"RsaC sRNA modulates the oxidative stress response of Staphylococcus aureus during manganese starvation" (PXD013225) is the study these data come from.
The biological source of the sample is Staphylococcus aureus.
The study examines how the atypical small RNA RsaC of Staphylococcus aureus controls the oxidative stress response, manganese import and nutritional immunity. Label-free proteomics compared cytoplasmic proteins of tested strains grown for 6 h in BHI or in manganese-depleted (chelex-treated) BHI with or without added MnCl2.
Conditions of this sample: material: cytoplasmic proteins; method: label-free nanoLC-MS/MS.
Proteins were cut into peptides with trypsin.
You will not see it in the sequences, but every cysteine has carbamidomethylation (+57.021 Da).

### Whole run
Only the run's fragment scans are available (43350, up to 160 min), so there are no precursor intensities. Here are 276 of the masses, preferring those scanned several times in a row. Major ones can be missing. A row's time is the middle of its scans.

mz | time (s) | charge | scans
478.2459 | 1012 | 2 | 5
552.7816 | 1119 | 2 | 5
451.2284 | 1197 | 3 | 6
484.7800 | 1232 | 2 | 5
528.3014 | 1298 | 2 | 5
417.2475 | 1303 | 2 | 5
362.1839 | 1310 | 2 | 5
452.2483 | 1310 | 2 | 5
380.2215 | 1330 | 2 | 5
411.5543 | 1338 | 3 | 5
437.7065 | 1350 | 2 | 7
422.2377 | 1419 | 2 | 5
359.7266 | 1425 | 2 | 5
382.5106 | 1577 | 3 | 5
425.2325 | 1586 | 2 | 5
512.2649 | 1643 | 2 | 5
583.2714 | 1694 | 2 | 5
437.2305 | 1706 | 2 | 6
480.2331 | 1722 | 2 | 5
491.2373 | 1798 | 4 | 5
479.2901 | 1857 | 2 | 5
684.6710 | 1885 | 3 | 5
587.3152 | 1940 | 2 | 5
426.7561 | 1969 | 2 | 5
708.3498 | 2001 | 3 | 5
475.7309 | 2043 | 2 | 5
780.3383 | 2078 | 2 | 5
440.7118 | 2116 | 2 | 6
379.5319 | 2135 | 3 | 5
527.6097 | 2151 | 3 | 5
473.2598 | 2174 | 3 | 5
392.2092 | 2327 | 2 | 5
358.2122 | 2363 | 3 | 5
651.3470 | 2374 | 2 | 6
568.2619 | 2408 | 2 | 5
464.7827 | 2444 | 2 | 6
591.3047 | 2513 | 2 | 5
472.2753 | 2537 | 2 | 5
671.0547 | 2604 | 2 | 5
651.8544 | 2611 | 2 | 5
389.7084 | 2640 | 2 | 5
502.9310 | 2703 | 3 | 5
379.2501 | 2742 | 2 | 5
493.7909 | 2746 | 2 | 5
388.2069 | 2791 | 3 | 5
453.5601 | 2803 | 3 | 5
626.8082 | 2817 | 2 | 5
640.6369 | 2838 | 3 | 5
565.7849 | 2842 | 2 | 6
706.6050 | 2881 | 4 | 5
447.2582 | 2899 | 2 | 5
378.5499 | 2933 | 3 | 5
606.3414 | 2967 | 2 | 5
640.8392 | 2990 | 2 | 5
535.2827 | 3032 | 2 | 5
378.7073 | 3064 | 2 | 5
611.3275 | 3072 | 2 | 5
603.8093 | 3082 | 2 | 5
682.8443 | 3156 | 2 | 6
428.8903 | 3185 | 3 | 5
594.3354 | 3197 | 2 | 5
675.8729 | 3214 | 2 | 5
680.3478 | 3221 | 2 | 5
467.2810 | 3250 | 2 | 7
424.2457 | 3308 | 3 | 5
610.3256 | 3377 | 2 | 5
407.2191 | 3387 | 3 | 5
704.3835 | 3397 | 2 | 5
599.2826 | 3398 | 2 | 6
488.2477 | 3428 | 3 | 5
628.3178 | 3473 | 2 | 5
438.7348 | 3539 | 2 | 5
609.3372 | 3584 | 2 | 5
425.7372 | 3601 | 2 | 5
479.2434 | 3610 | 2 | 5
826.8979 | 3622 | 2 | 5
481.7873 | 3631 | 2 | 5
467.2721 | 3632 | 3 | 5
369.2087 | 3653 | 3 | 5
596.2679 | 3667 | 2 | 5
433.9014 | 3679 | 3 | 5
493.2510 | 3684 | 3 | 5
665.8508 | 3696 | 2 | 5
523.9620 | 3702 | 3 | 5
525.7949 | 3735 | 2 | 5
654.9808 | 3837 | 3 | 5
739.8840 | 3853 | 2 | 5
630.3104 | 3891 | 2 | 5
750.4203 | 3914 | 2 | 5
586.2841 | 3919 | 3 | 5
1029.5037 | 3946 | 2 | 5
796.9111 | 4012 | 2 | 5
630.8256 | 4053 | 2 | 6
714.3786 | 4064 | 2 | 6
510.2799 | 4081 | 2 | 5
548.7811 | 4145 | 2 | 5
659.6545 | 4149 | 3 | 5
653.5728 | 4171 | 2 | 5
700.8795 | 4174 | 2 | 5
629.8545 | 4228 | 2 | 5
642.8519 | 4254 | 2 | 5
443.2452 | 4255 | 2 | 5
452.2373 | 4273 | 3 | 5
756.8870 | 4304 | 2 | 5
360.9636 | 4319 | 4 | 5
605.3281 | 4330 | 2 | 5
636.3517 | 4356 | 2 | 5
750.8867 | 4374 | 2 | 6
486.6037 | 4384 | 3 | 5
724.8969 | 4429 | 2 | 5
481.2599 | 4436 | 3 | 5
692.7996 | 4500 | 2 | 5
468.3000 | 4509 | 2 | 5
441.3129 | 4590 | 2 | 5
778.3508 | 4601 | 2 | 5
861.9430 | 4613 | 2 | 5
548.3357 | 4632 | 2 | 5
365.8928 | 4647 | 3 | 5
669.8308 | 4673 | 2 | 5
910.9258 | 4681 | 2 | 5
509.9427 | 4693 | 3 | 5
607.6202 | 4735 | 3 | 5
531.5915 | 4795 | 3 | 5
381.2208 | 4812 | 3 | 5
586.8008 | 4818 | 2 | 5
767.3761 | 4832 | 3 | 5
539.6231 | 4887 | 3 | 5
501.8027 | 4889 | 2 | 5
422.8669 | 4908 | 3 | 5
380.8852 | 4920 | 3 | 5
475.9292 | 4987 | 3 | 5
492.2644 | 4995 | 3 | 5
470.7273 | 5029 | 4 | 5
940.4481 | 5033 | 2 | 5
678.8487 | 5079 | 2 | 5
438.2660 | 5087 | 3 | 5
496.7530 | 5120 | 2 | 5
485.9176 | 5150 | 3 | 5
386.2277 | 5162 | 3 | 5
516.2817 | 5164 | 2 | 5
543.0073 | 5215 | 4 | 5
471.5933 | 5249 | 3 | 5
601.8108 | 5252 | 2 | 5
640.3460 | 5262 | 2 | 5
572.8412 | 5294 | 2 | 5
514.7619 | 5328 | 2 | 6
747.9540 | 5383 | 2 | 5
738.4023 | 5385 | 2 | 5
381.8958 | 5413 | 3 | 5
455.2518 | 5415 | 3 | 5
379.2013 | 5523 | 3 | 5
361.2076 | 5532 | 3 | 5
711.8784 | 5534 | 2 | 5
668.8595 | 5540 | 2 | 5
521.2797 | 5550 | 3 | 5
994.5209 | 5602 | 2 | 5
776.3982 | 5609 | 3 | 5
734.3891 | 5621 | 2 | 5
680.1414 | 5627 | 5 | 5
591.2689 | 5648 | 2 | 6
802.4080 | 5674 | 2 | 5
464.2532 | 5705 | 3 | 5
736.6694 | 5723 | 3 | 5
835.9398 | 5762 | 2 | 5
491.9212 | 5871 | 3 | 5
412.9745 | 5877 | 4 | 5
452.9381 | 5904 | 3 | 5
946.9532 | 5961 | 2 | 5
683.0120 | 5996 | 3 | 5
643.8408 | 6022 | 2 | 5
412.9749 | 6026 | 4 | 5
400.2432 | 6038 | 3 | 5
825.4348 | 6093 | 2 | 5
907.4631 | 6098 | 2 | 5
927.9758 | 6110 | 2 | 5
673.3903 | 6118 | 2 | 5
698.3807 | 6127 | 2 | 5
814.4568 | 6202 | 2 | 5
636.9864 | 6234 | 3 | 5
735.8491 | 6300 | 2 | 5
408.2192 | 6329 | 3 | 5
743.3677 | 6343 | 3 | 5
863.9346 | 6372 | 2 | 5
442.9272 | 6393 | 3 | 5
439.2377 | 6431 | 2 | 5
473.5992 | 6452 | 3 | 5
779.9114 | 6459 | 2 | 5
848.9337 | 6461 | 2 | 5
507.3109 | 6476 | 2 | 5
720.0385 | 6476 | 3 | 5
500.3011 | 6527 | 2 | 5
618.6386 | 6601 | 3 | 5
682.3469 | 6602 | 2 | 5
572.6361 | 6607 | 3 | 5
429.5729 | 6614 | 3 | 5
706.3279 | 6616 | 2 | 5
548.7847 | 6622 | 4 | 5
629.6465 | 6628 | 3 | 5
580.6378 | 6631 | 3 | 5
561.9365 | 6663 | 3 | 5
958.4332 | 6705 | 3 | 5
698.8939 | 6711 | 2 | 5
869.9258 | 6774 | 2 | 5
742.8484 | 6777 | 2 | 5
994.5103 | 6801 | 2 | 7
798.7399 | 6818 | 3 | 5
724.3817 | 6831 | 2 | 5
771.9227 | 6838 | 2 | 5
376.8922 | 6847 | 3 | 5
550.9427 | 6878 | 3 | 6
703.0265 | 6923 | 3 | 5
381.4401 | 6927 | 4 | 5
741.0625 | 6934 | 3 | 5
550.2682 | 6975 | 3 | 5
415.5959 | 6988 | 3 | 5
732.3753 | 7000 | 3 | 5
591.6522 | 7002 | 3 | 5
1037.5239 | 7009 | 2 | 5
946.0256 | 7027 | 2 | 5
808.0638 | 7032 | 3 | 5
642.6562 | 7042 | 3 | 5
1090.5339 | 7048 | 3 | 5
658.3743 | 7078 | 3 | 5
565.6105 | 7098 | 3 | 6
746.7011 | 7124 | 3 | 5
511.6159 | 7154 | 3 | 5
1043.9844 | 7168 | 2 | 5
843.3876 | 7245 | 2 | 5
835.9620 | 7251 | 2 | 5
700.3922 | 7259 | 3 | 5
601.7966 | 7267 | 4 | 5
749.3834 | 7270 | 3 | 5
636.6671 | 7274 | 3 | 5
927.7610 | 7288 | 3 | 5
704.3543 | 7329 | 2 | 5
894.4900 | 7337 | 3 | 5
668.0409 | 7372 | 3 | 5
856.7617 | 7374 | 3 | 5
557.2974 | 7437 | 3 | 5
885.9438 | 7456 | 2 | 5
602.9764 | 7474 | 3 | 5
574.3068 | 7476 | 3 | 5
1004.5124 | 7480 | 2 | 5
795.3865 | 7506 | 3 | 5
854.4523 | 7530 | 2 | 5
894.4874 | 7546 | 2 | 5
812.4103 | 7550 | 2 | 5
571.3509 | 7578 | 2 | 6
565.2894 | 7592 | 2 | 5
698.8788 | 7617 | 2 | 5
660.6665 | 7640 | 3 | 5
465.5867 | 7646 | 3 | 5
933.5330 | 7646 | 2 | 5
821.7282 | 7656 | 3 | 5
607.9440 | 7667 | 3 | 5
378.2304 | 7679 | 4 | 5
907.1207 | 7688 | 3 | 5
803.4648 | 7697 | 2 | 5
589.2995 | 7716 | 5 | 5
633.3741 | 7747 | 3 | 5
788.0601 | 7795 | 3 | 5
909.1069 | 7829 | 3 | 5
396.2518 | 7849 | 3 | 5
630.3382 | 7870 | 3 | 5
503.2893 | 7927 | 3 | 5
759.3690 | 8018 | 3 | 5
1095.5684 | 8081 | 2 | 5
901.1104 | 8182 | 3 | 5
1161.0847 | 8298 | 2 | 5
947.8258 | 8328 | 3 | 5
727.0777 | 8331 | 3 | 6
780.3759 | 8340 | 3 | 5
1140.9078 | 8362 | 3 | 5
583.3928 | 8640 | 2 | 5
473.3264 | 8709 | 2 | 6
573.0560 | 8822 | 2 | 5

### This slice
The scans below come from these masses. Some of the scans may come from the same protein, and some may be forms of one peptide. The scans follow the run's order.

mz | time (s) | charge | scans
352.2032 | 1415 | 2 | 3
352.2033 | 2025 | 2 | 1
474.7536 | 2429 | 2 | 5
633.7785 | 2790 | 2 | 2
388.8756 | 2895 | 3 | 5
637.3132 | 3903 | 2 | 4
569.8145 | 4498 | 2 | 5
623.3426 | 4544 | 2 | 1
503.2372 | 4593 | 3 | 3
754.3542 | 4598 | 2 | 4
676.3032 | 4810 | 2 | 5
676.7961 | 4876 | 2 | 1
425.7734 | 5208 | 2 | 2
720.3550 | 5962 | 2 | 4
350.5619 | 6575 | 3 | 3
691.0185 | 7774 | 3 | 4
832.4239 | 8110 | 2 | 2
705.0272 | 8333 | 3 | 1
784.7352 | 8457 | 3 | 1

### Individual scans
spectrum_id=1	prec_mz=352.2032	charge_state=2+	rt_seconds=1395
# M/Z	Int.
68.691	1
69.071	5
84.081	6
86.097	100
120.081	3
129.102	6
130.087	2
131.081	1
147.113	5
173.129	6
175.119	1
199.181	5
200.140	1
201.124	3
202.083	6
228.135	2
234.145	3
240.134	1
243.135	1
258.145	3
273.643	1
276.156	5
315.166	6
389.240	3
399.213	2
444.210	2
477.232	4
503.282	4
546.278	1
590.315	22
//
Assignment: SLGEGIK (75%); alternatively LSGEGIK (5%)
The peaks leave doubt about the order of one residue pair.
Fragment ions (first sequence):
84.081  Imm-K-17
86.097  Imm-L/I
129.102  y1-18
130.087  y1-17
147.113  y1
173.129  a2
201.124  b2
240.134  b3-18
258.145  b3
444.210  b5
503.282  y5

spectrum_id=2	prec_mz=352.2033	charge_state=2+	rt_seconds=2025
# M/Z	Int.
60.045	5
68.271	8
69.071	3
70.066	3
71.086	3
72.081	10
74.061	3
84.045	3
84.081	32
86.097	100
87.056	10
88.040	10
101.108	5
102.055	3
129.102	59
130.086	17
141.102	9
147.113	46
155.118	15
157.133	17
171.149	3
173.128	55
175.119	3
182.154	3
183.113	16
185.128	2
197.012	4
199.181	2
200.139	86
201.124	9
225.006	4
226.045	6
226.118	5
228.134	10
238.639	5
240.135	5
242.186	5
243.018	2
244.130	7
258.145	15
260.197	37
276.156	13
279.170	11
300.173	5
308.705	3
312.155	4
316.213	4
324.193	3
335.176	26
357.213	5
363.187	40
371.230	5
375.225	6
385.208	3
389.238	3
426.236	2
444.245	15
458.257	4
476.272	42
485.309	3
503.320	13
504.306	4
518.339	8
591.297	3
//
Assignment: SLGEGIK (60%)
Fragment ions:
60.045  a1
84.045  Imm-E-18
84.081  Imm-K-17
86.097  Imm-L/I
101.108  Imm-K
102.055  Imm-E
129.102  y1-18
130.086  y1-17
147.113  y1
173.128  a2
183.113  b2-18
201.124  b2
240.135  b3-18
242.186  y2-18
258.145  b3
260.197  y2
300.173  y6-17^2+

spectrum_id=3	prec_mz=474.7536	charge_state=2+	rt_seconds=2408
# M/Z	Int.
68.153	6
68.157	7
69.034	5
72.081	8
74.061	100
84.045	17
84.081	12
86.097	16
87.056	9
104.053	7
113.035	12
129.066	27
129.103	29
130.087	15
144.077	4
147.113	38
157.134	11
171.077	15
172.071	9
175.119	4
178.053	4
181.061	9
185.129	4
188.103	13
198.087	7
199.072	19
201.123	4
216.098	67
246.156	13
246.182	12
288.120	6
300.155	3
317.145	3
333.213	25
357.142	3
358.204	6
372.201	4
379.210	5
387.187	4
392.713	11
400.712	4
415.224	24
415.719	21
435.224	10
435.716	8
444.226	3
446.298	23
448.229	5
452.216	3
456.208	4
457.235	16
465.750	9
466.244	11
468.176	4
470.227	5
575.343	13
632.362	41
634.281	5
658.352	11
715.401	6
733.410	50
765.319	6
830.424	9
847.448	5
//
Assignment: TNTGELSVK (99%)
Fragment ions:
72.081  Imm-V
74.061  a1
84.045  Imm-E-18
84.081  Imm-K-17
86.097  Imm-L/I
87.056  Imm-N
129.103  y1-18
130.087  y1-17
147.113  y1
188.103  a2
198.087  b2-18
199.072  b2-17
201.123  int(LS)
216.098  b2
246.182  y2
288.120  int(TGE)
300.155  int(GEL)
317.145  b3
333.213  y3
357.142  b4-17
358.204  y7-18^2+
387.187  int(GELS)
415.224  y8-18^2+
415.719  y8-17^2+
446.298  y4
465.750  precursor-18^2+
466.244  precursor-17^2+
575.343  y5
632.362  y6
715.401  y7-18
733.410  y7
830.424  y8-17
847.448  y8

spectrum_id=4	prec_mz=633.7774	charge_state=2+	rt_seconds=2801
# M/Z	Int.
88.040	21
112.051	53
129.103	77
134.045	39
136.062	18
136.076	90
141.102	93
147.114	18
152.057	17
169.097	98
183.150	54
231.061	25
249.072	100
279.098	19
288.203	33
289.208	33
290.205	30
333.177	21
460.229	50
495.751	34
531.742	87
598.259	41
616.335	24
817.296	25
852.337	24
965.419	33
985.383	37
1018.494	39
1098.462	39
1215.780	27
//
Assignment: APLNKEDSYDD (99%)
Fragment ions:
88.040  Imm-D
134.045  y1
136.076  Imm-Y
141.102  a2
169.097  b2
231.061  y2-18
249.072  y2
279.098  int(YD)
598.259  y10^2+
985.383  y8
1018.494  b9
1098.462  y9

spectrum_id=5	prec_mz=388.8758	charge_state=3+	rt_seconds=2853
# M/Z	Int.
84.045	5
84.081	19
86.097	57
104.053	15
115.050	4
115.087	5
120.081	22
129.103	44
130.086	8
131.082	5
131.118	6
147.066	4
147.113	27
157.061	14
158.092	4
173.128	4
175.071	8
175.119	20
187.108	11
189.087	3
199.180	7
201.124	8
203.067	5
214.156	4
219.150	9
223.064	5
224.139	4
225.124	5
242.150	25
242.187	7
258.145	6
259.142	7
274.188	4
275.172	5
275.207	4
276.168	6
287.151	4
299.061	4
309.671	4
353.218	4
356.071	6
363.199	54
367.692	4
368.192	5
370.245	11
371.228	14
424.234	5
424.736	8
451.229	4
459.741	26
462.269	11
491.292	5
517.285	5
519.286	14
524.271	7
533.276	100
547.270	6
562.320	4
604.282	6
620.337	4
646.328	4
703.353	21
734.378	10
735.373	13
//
Assignment: VFRNEGVSTR (99%)
Fragment ions:
84.045  Imm-E-18
120.081  Imm-F
158.092  y1-17
175.119  y1
187.108  int(VS)
189.087  int(ST)
219.150  a2
259.142  y2-17
276.168  y2
363.199  y3
451.229  y8-17^2+
459.741  y8^2+
462.269  y4
517.285  b4
519.286  y5
524.271  y9-18^2+
533.276  y9^2+
646.328  b5
703.353  b6

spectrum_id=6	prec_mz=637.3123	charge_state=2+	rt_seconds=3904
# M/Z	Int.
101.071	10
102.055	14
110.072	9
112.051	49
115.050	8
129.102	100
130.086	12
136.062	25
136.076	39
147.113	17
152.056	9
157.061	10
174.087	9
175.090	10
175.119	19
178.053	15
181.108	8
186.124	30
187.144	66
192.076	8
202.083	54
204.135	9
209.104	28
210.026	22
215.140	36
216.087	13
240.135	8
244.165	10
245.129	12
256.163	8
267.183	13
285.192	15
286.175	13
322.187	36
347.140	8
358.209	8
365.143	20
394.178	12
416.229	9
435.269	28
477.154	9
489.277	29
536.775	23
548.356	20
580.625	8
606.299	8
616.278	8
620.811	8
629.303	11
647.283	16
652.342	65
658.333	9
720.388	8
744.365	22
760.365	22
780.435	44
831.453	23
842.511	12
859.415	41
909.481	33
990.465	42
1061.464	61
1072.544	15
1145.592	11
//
Assignment: SNYEKYSQVR (99%)
Fragment ions:
101.071  Imm-Q
102.055  Imm-E
136.076  Imm-Y
174.087  a2
175.119  y1
202.083  b2
347.140  b3-18
365.143  b3
489.277  y4
536.775  y8^2+
652.342  y5
780.435  y6
909.481  y7
1072.544  y8

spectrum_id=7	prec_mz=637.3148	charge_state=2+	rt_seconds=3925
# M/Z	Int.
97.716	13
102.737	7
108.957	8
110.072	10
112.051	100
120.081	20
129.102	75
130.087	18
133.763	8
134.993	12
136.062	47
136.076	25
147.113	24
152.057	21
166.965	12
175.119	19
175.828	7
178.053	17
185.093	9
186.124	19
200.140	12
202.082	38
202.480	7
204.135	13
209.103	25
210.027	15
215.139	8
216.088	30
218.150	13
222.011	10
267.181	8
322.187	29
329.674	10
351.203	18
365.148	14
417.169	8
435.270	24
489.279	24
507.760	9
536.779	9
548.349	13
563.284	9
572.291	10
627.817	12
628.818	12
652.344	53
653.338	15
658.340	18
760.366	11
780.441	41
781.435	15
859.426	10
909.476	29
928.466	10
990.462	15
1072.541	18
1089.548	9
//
The same precursor as scan 6 and at about the same time. Shared peaks include scan 6's b3, y1, y4, y5, y6, y7, y8 and y8^2+.
Assignment: SNYEKYSQVR (99%)
Fragment ions:
136.076  Imm-Y
175.119  y1
202.082  b2
365.148  b3
489.279  y4
536.779  y8^2+
652.344  y5
780.441  y6
909.476  y7
1072.541  y8

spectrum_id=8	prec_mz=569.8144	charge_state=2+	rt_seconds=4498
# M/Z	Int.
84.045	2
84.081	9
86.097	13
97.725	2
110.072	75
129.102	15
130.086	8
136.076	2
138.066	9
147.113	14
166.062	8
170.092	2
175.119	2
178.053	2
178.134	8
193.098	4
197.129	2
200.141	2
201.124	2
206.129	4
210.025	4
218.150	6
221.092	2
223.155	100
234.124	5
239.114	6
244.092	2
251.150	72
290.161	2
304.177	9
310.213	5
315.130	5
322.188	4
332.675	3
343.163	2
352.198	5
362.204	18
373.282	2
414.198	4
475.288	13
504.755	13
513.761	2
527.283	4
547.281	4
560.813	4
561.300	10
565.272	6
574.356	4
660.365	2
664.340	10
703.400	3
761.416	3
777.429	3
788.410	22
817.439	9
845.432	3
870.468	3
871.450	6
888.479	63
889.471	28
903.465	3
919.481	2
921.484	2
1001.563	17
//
Assignment: HIANEVLGSAK (99%)
Fragment ions:
84.045  Imm-E-18
84.081  Imm-K-17
86.097  Imm-L/I
110.072  Imm-H
129.102  y1-18
130.086  y1-17
147.113  y1
200.141  y2-18
201.124  y2-17
218.150  y2
223.155  a2
244.092  int(NE)
251.150  b2
304.177  b3-18
315.130  int(ANE)
322.188  b3
332.675  b6^2+
343.163  int(NEV)
362.204  y4
414.198  int(ANEV)
475.288  y5
560.813  precursor-18^2+
561.300  precursor-17^2+
565.272  b5
574.356  y6
664.340  b6
703.400  y7
777.429  b7
817.439  y8
870.468  y9-18
871.450  y9-17
888.479  y9
903.465  b9-18
921.484  b9
1001.563  y10

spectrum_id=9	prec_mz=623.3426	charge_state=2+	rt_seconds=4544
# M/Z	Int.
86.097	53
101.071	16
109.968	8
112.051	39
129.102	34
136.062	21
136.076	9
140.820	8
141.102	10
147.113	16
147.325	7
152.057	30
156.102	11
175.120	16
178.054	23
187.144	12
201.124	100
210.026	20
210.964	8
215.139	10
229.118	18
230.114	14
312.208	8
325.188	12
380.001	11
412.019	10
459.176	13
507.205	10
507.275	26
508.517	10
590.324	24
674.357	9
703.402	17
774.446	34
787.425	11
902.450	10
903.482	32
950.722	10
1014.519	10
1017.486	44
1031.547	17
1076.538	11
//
Assignment: ITQEAISNTLR (99%)
Fragment ions:
86.097  Imm-L/I
101.071  Imm-Q
175.120  y1
187.144  a2
215.139  b2
325.188  b3-18
507.275  y9-18^2+
590.324  y5
703.402  y6
774.446  y7
903.482  y8
1014.519  y9-17
1031.547  y9

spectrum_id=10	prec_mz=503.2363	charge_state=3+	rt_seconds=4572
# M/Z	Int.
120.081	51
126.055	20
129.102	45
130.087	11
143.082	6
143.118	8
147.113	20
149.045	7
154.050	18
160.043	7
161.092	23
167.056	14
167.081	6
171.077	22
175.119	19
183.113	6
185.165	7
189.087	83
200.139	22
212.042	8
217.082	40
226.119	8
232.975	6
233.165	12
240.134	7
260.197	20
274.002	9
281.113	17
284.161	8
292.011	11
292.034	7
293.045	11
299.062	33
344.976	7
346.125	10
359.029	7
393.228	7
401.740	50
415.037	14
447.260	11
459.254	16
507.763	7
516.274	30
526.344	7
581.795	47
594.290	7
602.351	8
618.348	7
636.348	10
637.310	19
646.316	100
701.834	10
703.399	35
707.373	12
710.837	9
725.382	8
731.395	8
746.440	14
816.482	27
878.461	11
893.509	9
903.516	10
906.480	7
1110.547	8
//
Assignment: SEEMNDQMLVRR (99%)
Fragment ions:
175.119  y1
189.087  a2
217.082  b2
346.125  b3
393.228  y6-17^2+
401.740  y6^2+
459.254  y7^2+
507.763  y8-17^2+
516.274  y8^2+
526.344  y4-17
581.795  y9^2+
637.310  y10-18^2+
646.316  y10^2+
701.834  y11-18^2+
710.837  y11^2+

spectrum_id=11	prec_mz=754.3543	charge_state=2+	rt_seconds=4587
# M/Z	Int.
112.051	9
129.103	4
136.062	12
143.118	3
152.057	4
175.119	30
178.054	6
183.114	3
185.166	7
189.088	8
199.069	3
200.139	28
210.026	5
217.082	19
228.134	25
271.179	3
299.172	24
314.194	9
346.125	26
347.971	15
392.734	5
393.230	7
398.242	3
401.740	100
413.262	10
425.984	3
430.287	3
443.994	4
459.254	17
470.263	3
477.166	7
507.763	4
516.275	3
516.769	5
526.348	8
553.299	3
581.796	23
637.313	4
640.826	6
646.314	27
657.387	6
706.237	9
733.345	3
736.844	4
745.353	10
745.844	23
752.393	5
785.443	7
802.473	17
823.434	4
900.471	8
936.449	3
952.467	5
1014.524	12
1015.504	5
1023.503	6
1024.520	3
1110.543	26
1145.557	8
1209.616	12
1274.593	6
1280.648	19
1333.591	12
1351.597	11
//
The same neutral mass as scan 10, in a different charge state and at about the same time. The peaks in common include scan 10's b2, b3, y1, y6^2+, y7^2+, y8^2+, y9^2+ and y10^2+.
Assignment: SEEMNDQMLVRR (99%)
Fragment ions:
175.119  y1
189.088  a2
199.069  b2-18
217.082  b2
314.194  y2-17
346.125  b3
393.230  y6-17^2+
401.740  y6^2+
413.262  y3-17
430.287  y3
459.254  y7^2+
477.166  b4
507.763  y8-17^2+
516.275  y8^2+
526.348  y4-17
581.796  y9^2+
637.313  y10-18^2+
646.314  y10^2+
657.387  y5-17
706.237  b6
745.353  precursor-18^2+
745.844  precursor-17^2+
785.443  y6-17
802.473  y6
900.471  y7-17
1014.524  y8-17
1145.557  y9-17
1274.593  y10-17
1333.591  b11
Likely interfering peptide: NIAVSAEAAQDYKK [z=2] - b2 228.134, b3 299.172, b4 398.242, y4 553.299, y6 752.393, y7 823.434, y10 1110.543, y11 1209.616, y12 1280.648

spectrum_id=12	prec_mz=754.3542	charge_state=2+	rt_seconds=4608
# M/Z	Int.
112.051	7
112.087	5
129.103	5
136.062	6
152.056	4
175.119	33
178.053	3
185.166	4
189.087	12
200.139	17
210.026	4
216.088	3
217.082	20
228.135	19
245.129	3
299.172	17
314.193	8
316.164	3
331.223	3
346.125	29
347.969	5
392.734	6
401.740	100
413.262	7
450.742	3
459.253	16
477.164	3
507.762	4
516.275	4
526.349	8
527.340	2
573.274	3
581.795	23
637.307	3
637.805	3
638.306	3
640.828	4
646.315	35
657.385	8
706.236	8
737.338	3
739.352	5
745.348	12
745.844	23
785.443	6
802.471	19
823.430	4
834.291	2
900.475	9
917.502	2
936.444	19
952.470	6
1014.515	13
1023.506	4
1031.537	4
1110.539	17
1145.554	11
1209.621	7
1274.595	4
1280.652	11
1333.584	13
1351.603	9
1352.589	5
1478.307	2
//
Same precursor as scan 11 and at about the same time. Shared peaks include scan 11's b11, y1, y6, y6^2+, y7^2+, y8^2+, y9^2+ and y10^2+.
Assignment: SEEMNDQMLVRR (99%)
Fragment ions:
112.087  Imm-R-17
175.119  y1
189.087  a2
217.082  b2
314.193  y2-17
331.223  y2
346.125  b3
401.740  y6^2+
413.262  y3-17
450.742  y7-17^2+
459.253  y7^2+
477.164  b4
507.762  y8-17^2+
516.275  y8^2+
526.349  y4-17
581.795  y9^2+
637.307  y10-18^2+
637.805  y10-17^2+
638.306  y10-17^2+ isotope
646.315  y10^2+
657.385  y5-17
706.236  b6
745.348  precursor-18^2+
745.844  precursor-17^2+
785.443  y6-17
802.471  y6
834.291  b7
900.475  y7-17
917.502  y7
1014.515  y8-17
1031.537  y8
1145.554  y9-17
1274.595  y10-17
1333.584  b11

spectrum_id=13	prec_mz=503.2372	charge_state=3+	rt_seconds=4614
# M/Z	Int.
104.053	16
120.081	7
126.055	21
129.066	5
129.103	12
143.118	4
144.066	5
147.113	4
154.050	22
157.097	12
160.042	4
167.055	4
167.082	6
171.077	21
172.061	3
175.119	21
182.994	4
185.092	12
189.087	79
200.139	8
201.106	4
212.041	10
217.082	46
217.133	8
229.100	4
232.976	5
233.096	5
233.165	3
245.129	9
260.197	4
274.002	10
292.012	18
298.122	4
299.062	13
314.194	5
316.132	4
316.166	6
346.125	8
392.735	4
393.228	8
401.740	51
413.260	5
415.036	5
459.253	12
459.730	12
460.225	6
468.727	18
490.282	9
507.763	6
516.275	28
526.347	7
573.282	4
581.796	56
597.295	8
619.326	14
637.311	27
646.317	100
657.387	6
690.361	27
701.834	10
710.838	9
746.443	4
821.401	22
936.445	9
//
The same precursor as scan 10. Recurring here: that scan's b3, y1, y6^2+, y7^2+, y8^2+, y9^2+, y10^2+ and y11^2+.
Assignment: SEEMNDQMLVRR (99%)
Fragment ions:
104.053  Imm-M
175.119  y1
189.087  a2
217.082  b2
314.194  y2-17
346.125  b3
393.228  y6-17^2+
401.740  y6^2+
413.260  y3-17
459.253  y7^2+
507.763  y8-17^2+
516.275  y8^2+
526.347  y4-17
573.282  y9-17^2+
581.796  y9^2+
637.311  y10-18^2+
646.317  y10^2+
657.387  y5-17
701.834  y11-18^2+
710.838  y11^2+

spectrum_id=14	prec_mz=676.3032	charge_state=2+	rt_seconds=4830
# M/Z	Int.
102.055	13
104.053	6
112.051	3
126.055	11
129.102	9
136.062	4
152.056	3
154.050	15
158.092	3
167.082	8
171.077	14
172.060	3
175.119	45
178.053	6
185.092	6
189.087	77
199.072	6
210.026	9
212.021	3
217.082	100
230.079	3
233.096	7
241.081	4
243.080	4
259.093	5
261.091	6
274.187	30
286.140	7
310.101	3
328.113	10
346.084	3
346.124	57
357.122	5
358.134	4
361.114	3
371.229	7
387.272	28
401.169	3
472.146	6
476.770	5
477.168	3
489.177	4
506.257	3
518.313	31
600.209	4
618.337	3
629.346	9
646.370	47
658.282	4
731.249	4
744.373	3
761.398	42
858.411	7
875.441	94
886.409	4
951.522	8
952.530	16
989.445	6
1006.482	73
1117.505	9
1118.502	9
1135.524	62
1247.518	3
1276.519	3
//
Against scan 10, this peptide measures about 156.10 Da lighter. The peaks in common include scan 10's b2, b3 and y1.
Assignment: SEEMNDQMLVR (99%)
Fragment ions:
102.055  Imm-E
104.053  Imm-M
158.092  y1-17
175.119  y1
189.087  a2
199.072  b2-18
217.082  b2
230.079  int(ND)
233.096  int(EM-28)
241.081  int(EE-18)
243.080  int(EM-18)
259.093  int(EE)
261.091  int(EM)
274.187  y2
328.113  b3-18
346.124  b3
358.134  int(NDQ)
387.272  y3
477.168  b4
489.177  int(MNDQ)
518.313  y4
629.346  y5-17
646.370  y5
744.373  y6-17
761.398  y6
858.411  y7-17
875.441  y7
1006.482  y8
1117.505  y9-18
1118.502  y9-17
1135.524  y9

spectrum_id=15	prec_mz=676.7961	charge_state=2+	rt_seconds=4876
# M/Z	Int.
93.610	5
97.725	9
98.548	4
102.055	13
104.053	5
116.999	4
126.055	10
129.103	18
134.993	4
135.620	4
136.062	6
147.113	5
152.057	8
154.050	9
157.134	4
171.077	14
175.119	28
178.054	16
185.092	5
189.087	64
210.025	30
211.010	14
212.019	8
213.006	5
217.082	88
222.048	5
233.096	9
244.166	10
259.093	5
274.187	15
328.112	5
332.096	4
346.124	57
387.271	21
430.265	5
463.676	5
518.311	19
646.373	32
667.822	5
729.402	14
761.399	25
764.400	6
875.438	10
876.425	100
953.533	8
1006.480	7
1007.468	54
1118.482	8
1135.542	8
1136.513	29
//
Relative to scan 14, this peptide measures about 0.99 Da heavier. The peaks in common include scan 14's b2, b3, y1, y2, y3, y4, y5 and y6. Moved by the same mass: that scan's y7 to 876.425, y8 to 1007.468, y9 to 1136.513.
Assignment: SEEMN[Deamidated]DQMLVR (99%)
Fragment ions:
102.055  Imm-E
104.053  Imm-M
175.119  y1
189.087  a2
217.082  b2
259.093  int(EE)
274.187  y2
328.112  b3-18
346.124  b3
387.271  y3
518.311  y4
646.373  y5
761.399  y6
876.425  y7
1007.468  y8
1118.482  y9-18
1136.513  y9

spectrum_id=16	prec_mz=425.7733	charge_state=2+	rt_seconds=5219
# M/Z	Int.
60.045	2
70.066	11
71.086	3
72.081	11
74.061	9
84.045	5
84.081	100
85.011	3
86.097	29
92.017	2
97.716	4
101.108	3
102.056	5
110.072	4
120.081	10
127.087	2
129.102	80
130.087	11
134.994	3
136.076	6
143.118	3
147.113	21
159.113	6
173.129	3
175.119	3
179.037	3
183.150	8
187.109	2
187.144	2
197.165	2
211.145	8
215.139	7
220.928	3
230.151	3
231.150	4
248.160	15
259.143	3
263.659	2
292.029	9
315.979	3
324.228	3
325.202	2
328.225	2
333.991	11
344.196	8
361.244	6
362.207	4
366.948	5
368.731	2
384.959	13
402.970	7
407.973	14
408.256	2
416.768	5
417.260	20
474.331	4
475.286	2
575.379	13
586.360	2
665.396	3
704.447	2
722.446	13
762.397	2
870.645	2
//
Assignment: KFTLLTK (99%)
Fragment ions:
74.061  Imm-T
84.081  Imm-K-17
86.097  Imm-L/I
101.108  a1
120.081  Imm-F
129.102  y1-18
130.087  y1-17
147.113  y1
230.151  y2-18
248.160  y2
259.143  b2-17
328.225  int(TLL)
344.196  int(FTL-18)
361.244  y3
362.207  int(FTL)
416.768  precursor-18^2+
417.260  precursor-17^2+
474.331  y4
575.379  y5
586.360  b5-17
704.447  b6
722.446  y6

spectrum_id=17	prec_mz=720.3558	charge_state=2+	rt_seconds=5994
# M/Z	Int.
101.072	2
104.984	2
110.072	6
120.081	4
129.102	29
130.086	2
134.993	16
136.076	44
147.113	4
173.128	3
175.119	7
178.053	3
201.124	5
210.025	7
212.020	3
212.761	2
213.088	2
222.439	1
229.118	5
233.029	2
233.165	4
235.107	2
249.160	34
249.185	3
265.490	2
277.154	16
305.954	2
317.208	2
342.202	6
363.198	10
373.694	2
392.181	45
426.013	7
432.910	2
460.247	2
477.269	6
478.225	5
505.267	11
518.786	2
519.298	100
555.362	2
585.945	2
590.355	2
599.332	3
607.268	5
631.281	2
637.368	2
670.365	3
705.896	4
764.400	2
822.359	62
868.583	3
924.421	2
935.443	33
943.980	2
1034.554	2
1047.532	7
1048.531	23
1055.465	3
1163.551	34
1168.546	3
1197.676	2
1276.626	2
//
Assignment: YLDLITNEDSTR (99%)
Fragment ions:
136.076  Imm-Y
175.119  y1
201.124  int(LD-28)
229.118  int(LD)
249.160  a2
277.154  b2
342.202  int(LDL)
363.198  y3
392.181  b3
477.269  a4
478.225  y4
505.267  b4
607.268  y5
822.359  y7
935.443  y8
1048.531  y9
1163.551  y10
1276.626  y11

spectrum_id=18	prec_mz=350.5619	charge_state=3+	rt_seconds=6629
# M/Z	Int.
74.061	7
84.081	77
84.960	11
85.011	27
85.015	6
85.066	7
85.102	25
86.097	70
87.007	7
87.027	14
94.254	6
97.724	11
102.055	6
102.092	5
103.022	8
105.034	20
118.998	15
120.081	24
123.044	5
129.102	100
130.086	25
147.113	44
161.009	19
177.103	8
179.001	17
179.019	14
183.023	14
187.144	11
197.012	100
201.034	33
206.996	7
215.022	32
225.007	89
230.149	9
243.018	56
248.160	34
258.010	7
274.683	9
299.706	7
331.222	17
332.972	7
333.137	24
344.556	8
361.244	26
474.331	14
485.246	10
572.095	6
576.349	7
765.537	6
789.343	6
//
Compared with scan 16, the neutral mass is about 199.13 Da heavier. Recurring here: scan 16's y1, y2, y3 and y4.
Assignment: AKKFTLLTK (75%)
Fragment ions:
74.061  y1^2+
84.081  Imm-K-17
86.097  Imm-L/I
120.081  Imm-F
129.102  y1-18
130.086  y1-17
147.113  y1
230.149  y2-18
248.160  y2
344.556  precursor-18^3+
361.244  y3
474.331  y4
576.349  b5

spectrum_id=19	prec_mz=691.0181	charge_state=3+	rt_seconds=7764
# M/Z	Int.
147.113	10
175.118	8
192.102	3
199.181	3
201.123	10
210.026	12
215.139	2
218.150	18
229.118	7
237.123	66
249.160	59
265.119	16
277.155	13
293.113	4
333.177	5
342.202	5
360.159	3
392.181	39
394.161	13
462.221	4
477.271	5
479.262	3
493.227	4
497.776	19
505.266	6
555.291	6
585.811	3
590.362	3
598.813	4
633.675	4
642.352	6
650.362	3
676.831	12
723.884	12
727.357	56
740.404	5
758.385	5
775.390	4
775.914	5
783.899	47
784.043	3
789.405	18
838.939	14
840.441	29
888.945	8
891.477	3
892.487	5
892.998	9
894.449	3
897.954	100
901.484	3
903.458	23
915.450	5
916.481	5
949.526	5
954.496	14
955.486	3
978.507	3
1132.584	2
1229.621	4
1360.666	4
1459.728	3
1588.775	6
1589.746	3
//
Against scan 17, the neutral mass is about 631.34 Da heavier. Shared peaks include scan 17's b2, b3, b4 and y1.
Assignment: YLDLITNEDSTRTFINR (99%)
Fragment ions:
175.118  y1
201.123  int(LD-28)
215.139  int(IT)
229.118  int(LD)
249.160  a2
277.155  b2
342.202  int(LDL)
392.181  b3
477.271  a4
497.776  y8^2+
505.266  b4
555.291  y9^2+
650.362  y5
676.831  y11^2+
727.357  y12^2+
775.390  y13-17^2+
783.899  y13^2+
840.441  y14^2+
888.945  y15-18^2+
897.954  y15^2+
954.496  y16^2+

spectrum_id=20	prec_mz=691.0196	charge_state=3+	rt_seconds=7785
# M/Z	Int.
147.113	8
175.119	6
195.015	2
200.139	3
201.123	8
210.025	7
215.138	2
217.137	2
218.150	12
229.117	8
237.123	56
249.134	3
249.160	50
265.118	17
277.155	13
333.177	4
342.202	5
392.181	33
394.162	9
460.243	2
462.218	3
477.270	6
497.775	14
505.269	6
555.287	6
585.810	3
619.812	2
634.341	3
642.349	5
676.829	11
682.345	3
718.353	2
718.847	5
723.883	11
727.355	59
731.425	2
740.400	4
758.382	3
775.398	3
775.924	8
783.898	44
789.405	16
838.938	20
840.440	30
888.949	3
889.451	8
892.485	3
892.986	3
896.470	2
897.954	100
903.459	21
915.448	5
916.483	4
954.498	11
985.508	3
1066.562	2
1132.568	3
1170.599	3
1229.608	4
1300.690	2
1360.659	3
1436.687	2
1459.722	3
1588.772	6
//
Same precursor as scan 19 and at about the same time. The peaks in common include that scan's y8^2+, y9^2+, y11^2+, y12^2+, y13^2+, y14^2+, y15^2+ and y16^2+.
Assignment: YLDLITNEDSTRTFINR (99%)
Fragment ions:
175.119  y1
201.123  int(LD-28)
215.138  int(IT)
229.117  int(LD)
249.160  a2
277.155  b2
342.202  int(LDL)
392.181  b3
477.270  a4
497.775  y8^2+
505.269  b4
555.287  y9^2+
619.812  y10^2+
676.829  y11^2+
718.353  y12-18^2+
718.847  y12-17^2+
727.355  y12^2+
783.898  y13^2+
840.440  y14^2+
888.949  y15-18^2+
897.954  y15^2+
954.498  y16^2+
1436.687  y12-17

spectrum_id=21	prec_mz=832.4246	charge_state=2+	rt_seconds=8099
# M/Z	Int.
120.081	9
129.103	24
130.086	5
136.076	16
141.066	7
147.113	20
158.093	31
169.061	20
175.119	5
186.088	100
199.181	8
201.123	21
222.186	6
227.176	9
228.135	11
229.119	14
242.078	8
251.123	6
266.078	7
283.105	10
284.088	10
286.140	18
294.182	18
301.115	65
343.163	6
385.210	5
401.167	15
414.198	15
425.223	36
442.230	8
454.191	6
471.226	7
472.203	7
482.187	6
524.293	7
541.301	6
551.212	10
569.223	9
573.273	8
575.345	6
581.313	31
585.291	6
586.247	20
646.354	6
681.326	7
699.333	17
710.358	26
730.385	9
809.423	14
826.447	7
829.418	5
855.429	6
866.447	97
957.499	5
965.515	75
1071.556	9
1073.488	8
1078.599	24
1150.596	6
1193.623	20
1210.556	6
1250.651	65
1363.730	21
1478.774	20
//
Assignment: NADLGDIVGVEGVMFK (99%)
Fragment ions:
120.081  Imm-F
129.103  y1-18
130.086  y1-17
147.113  y1
158.093  a2
169.061  b2-17
186.088  b2
201.123  int(DL-28)
229.119  int(DL)
283.105  b3-18
284.088  b3-17
286.140  int(DLG)
294.182  y2
301.115  b3
343.163  int(GVEG)
385.210  int(GDIV)
401.167  int(DLGD)
414.198  b4
425.223  y3
454.191  b5-17
471.226  b5
524.293  y4
569.223  b6-17
581.313  y5
586.247  b6
681.326  b7-18
699.333  b7
710.358  y6
809.423  y7
855.429  b9
866.447  y8
965.515  y9
1078.599  y10
1193.623  y11
1250.651  y12
1363.730  y13
1478.774  y14

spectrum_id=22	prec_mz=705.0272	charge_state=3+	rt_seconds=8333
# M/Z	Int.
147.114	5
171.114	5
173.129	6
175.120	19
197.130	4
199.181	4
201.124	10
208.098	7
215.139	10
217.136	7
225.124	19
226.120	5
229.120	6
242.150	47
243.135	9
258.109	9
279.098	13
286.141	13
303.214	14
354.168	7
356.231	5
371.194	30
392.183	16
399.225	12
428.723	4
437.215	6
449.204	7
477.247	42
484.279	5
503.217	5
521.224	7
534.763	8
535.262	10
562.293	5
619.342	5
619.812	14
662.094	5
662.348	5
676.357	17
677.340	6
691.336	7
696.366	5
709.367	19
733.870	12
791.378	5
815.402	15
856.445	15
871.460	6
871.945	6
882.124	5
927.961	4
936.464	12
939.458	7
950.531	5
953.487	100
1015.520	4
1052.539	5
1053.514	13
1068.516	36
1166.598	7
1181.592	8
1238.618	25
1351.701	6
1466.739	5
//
Assignment: LQELYDLGIDPFGSKFDR (99%)
Fragment ions:
171.114  int(LG)
175.120  y1
201.124  int(DL-28)
215.139  int(EL-28)
225.124  b2-17
229.120  int(DL)
242.150  b2
243.135  int(EL)
258.109  int(QE)
279.098  int(YD)
286.141  int(DLG)
354.168  b3-17
371.194  b3
392.183  int(LYD)
399.225  int(DLGI)
428.723  y7^2+
437.215  y3
449.204  int(YDLG)
477.247  y8^2+
484.279  b4
521.224  int(ELYD)
534.763  y9^2+
535.262  y9^2+ isotope
619.812  y11^2+
676.357  y12^2+
709.367  y6
733.870  y13^2+
815.402  y14^2+
856.445  y7
871.945  y15^2+
927.961  y16-17^2+
936.464  y16^2+
953.487  y8
1068.516  y9
1181.592  y10
1238.618  y11
1351.701  y12
1466.739  y13

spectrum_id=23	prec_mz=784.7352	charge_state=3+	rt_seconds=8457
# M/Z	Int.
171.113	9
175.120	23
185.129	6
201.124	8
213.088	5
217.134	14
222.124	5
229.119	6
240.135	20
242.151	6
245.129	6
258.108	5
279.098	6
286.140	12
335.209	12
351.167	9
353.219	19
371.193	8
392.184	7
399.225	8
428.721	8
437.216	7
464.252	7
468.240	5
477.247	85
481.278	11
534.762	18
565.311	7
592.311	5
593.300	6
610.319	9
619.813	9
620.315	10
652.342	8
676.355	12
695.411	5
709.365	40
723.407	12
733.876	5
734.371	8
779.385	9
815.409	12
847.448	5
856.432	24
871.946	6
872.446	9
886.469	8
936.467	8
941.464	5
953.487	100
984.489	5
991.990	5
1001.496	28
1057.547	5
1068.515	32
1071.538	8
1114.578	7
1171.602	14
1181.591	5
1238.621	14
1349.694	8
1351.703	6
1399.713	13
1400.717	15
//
Against scan 22, the neutral mass is about 239.12 Da heavier. The peaks in common include scan 22's y11, y11^2+, y12, y12^2+, y13^2+, y14^2+, y15^2+ and y16^2+. Shifted by that mass: that scan's b2 to 481.278 (b4 here), b3 to 610.319 (b5 here), b4 to 723.407 (b6 here).
Assignment: [Gln->pyro-Glu]-QKLQELYDLGIDPFGSKFDR (99%)
Fragment ions:
171.113  int(LG)
175.120  y1
201.124  int(DL-28)
213.088  int(DP)
217.134  int(PF-28)
222.124  b2-18
229.119  int(DL)
240.135  b2
242.151  int(LQ)
245.129  int(PF)
258.108  int(QE)
279.098  int(YD)
286.140  int(DLG)
335.209  b3-18
353.219  b3
371.193  int(LQE)
392.184  int(LYD)
399.225  int(DLGI)
428.721  y7^2+
437.216  y3
464.252  b4-17
468.240  y8-18^2+
477.247  y8^2+
481.278  b4
534.762  y9^2+
565.311  y4
592.311  b5-18
593.300  b5-17
610.319  b5
619.813  y11^2+
620.315  y11^2+ isotope
652.342  y5
676.355  y12^2+
695.411  a6
709.365  y6
723.407  b6
733.876  y13^2+
815.409  y14^2+
856.432  y7
871.946  y15^2+
872.446  y15^2+ isotope
886.469  b7
936.467  y16^2+
953.487  y8
991.990  y17-17^2+
1001.496  b8
1068.515  y9
1114.578  b9
1171.602  b10
1181.591  y10
1238.621  y11
1351.703  y12
1399.713  b12
1400.717  b12 isotope

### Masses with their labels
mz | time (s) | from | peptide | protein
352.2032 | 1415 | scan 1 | SLGEGIK (uncertain) | vraS, if the peptide is right
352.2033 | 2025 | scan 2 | SLGEGIK (uncertain) | vraS, if the peptide is right
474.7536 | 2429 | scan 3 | TNTGELSVK | lysS
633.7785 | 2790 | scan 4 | APLNKEDSYDD | vraS
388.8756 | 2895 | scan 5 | VFRNEGVSTR | lysS
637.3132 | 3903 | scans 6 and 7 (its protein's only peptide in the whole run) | SNYEKYSQVR | Neutral zinc metallopeptidase family (A0AB72W7V6) (rests on one peptide)
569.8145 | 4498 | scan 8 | HIANEVLGSAK | lysS
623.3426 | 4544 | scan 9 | ITQEAISNTLR | vraS
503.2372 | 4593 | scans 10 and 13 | SEEMNDQMLVRR | lysS
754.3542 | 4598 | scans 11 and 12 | SEEMNDQMLVRR | lysS
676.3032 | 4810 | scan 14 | SEEMNDQMLVR | lysS
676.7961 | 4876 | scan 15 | SEEMN[Deamidated]DQMLVR | lysS
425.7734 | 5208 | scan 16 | KFTLLTK | lysS
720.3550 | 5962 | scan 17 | YLDLITNEDSTR | lysS
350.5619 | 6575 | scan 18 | AKKFTLLTK (uncertain) | lysS, if the peptide is right
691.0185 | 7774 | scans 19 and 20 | YLDLITNEDSTRTFINR | lysS
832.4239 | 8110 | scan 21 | NADLGDIVGVEGVMFK | lysS
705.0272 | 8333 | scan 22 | LQELYDLGIDPFGSKFDR | lysS
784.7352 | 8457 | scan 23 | [Gln->pyro-Glu]-QKLQELYDLGIDPFGSKFDR | lysS

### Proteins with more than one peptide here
- Scans 3, 5, 8, 10, 11, 12, 13, 14, 15, 16, 17, 19, 20, 21, 22 and 23: 11 peptides of Lysine--tRNA ligase (lysS, P67609). These scans cover residues 2-33, 107-131, 134-140, 163-179, 253-262 and 292-302 of its 495 residues. Scan 18 may belong here too.
- Scans 4 and 9: 2 peptides of Sensor protein VraS (vraS, Q7A2Q0). These scans cover residues 256-266 and 337-347 of its 347 residues. Scans 1 and 2 may belong here too.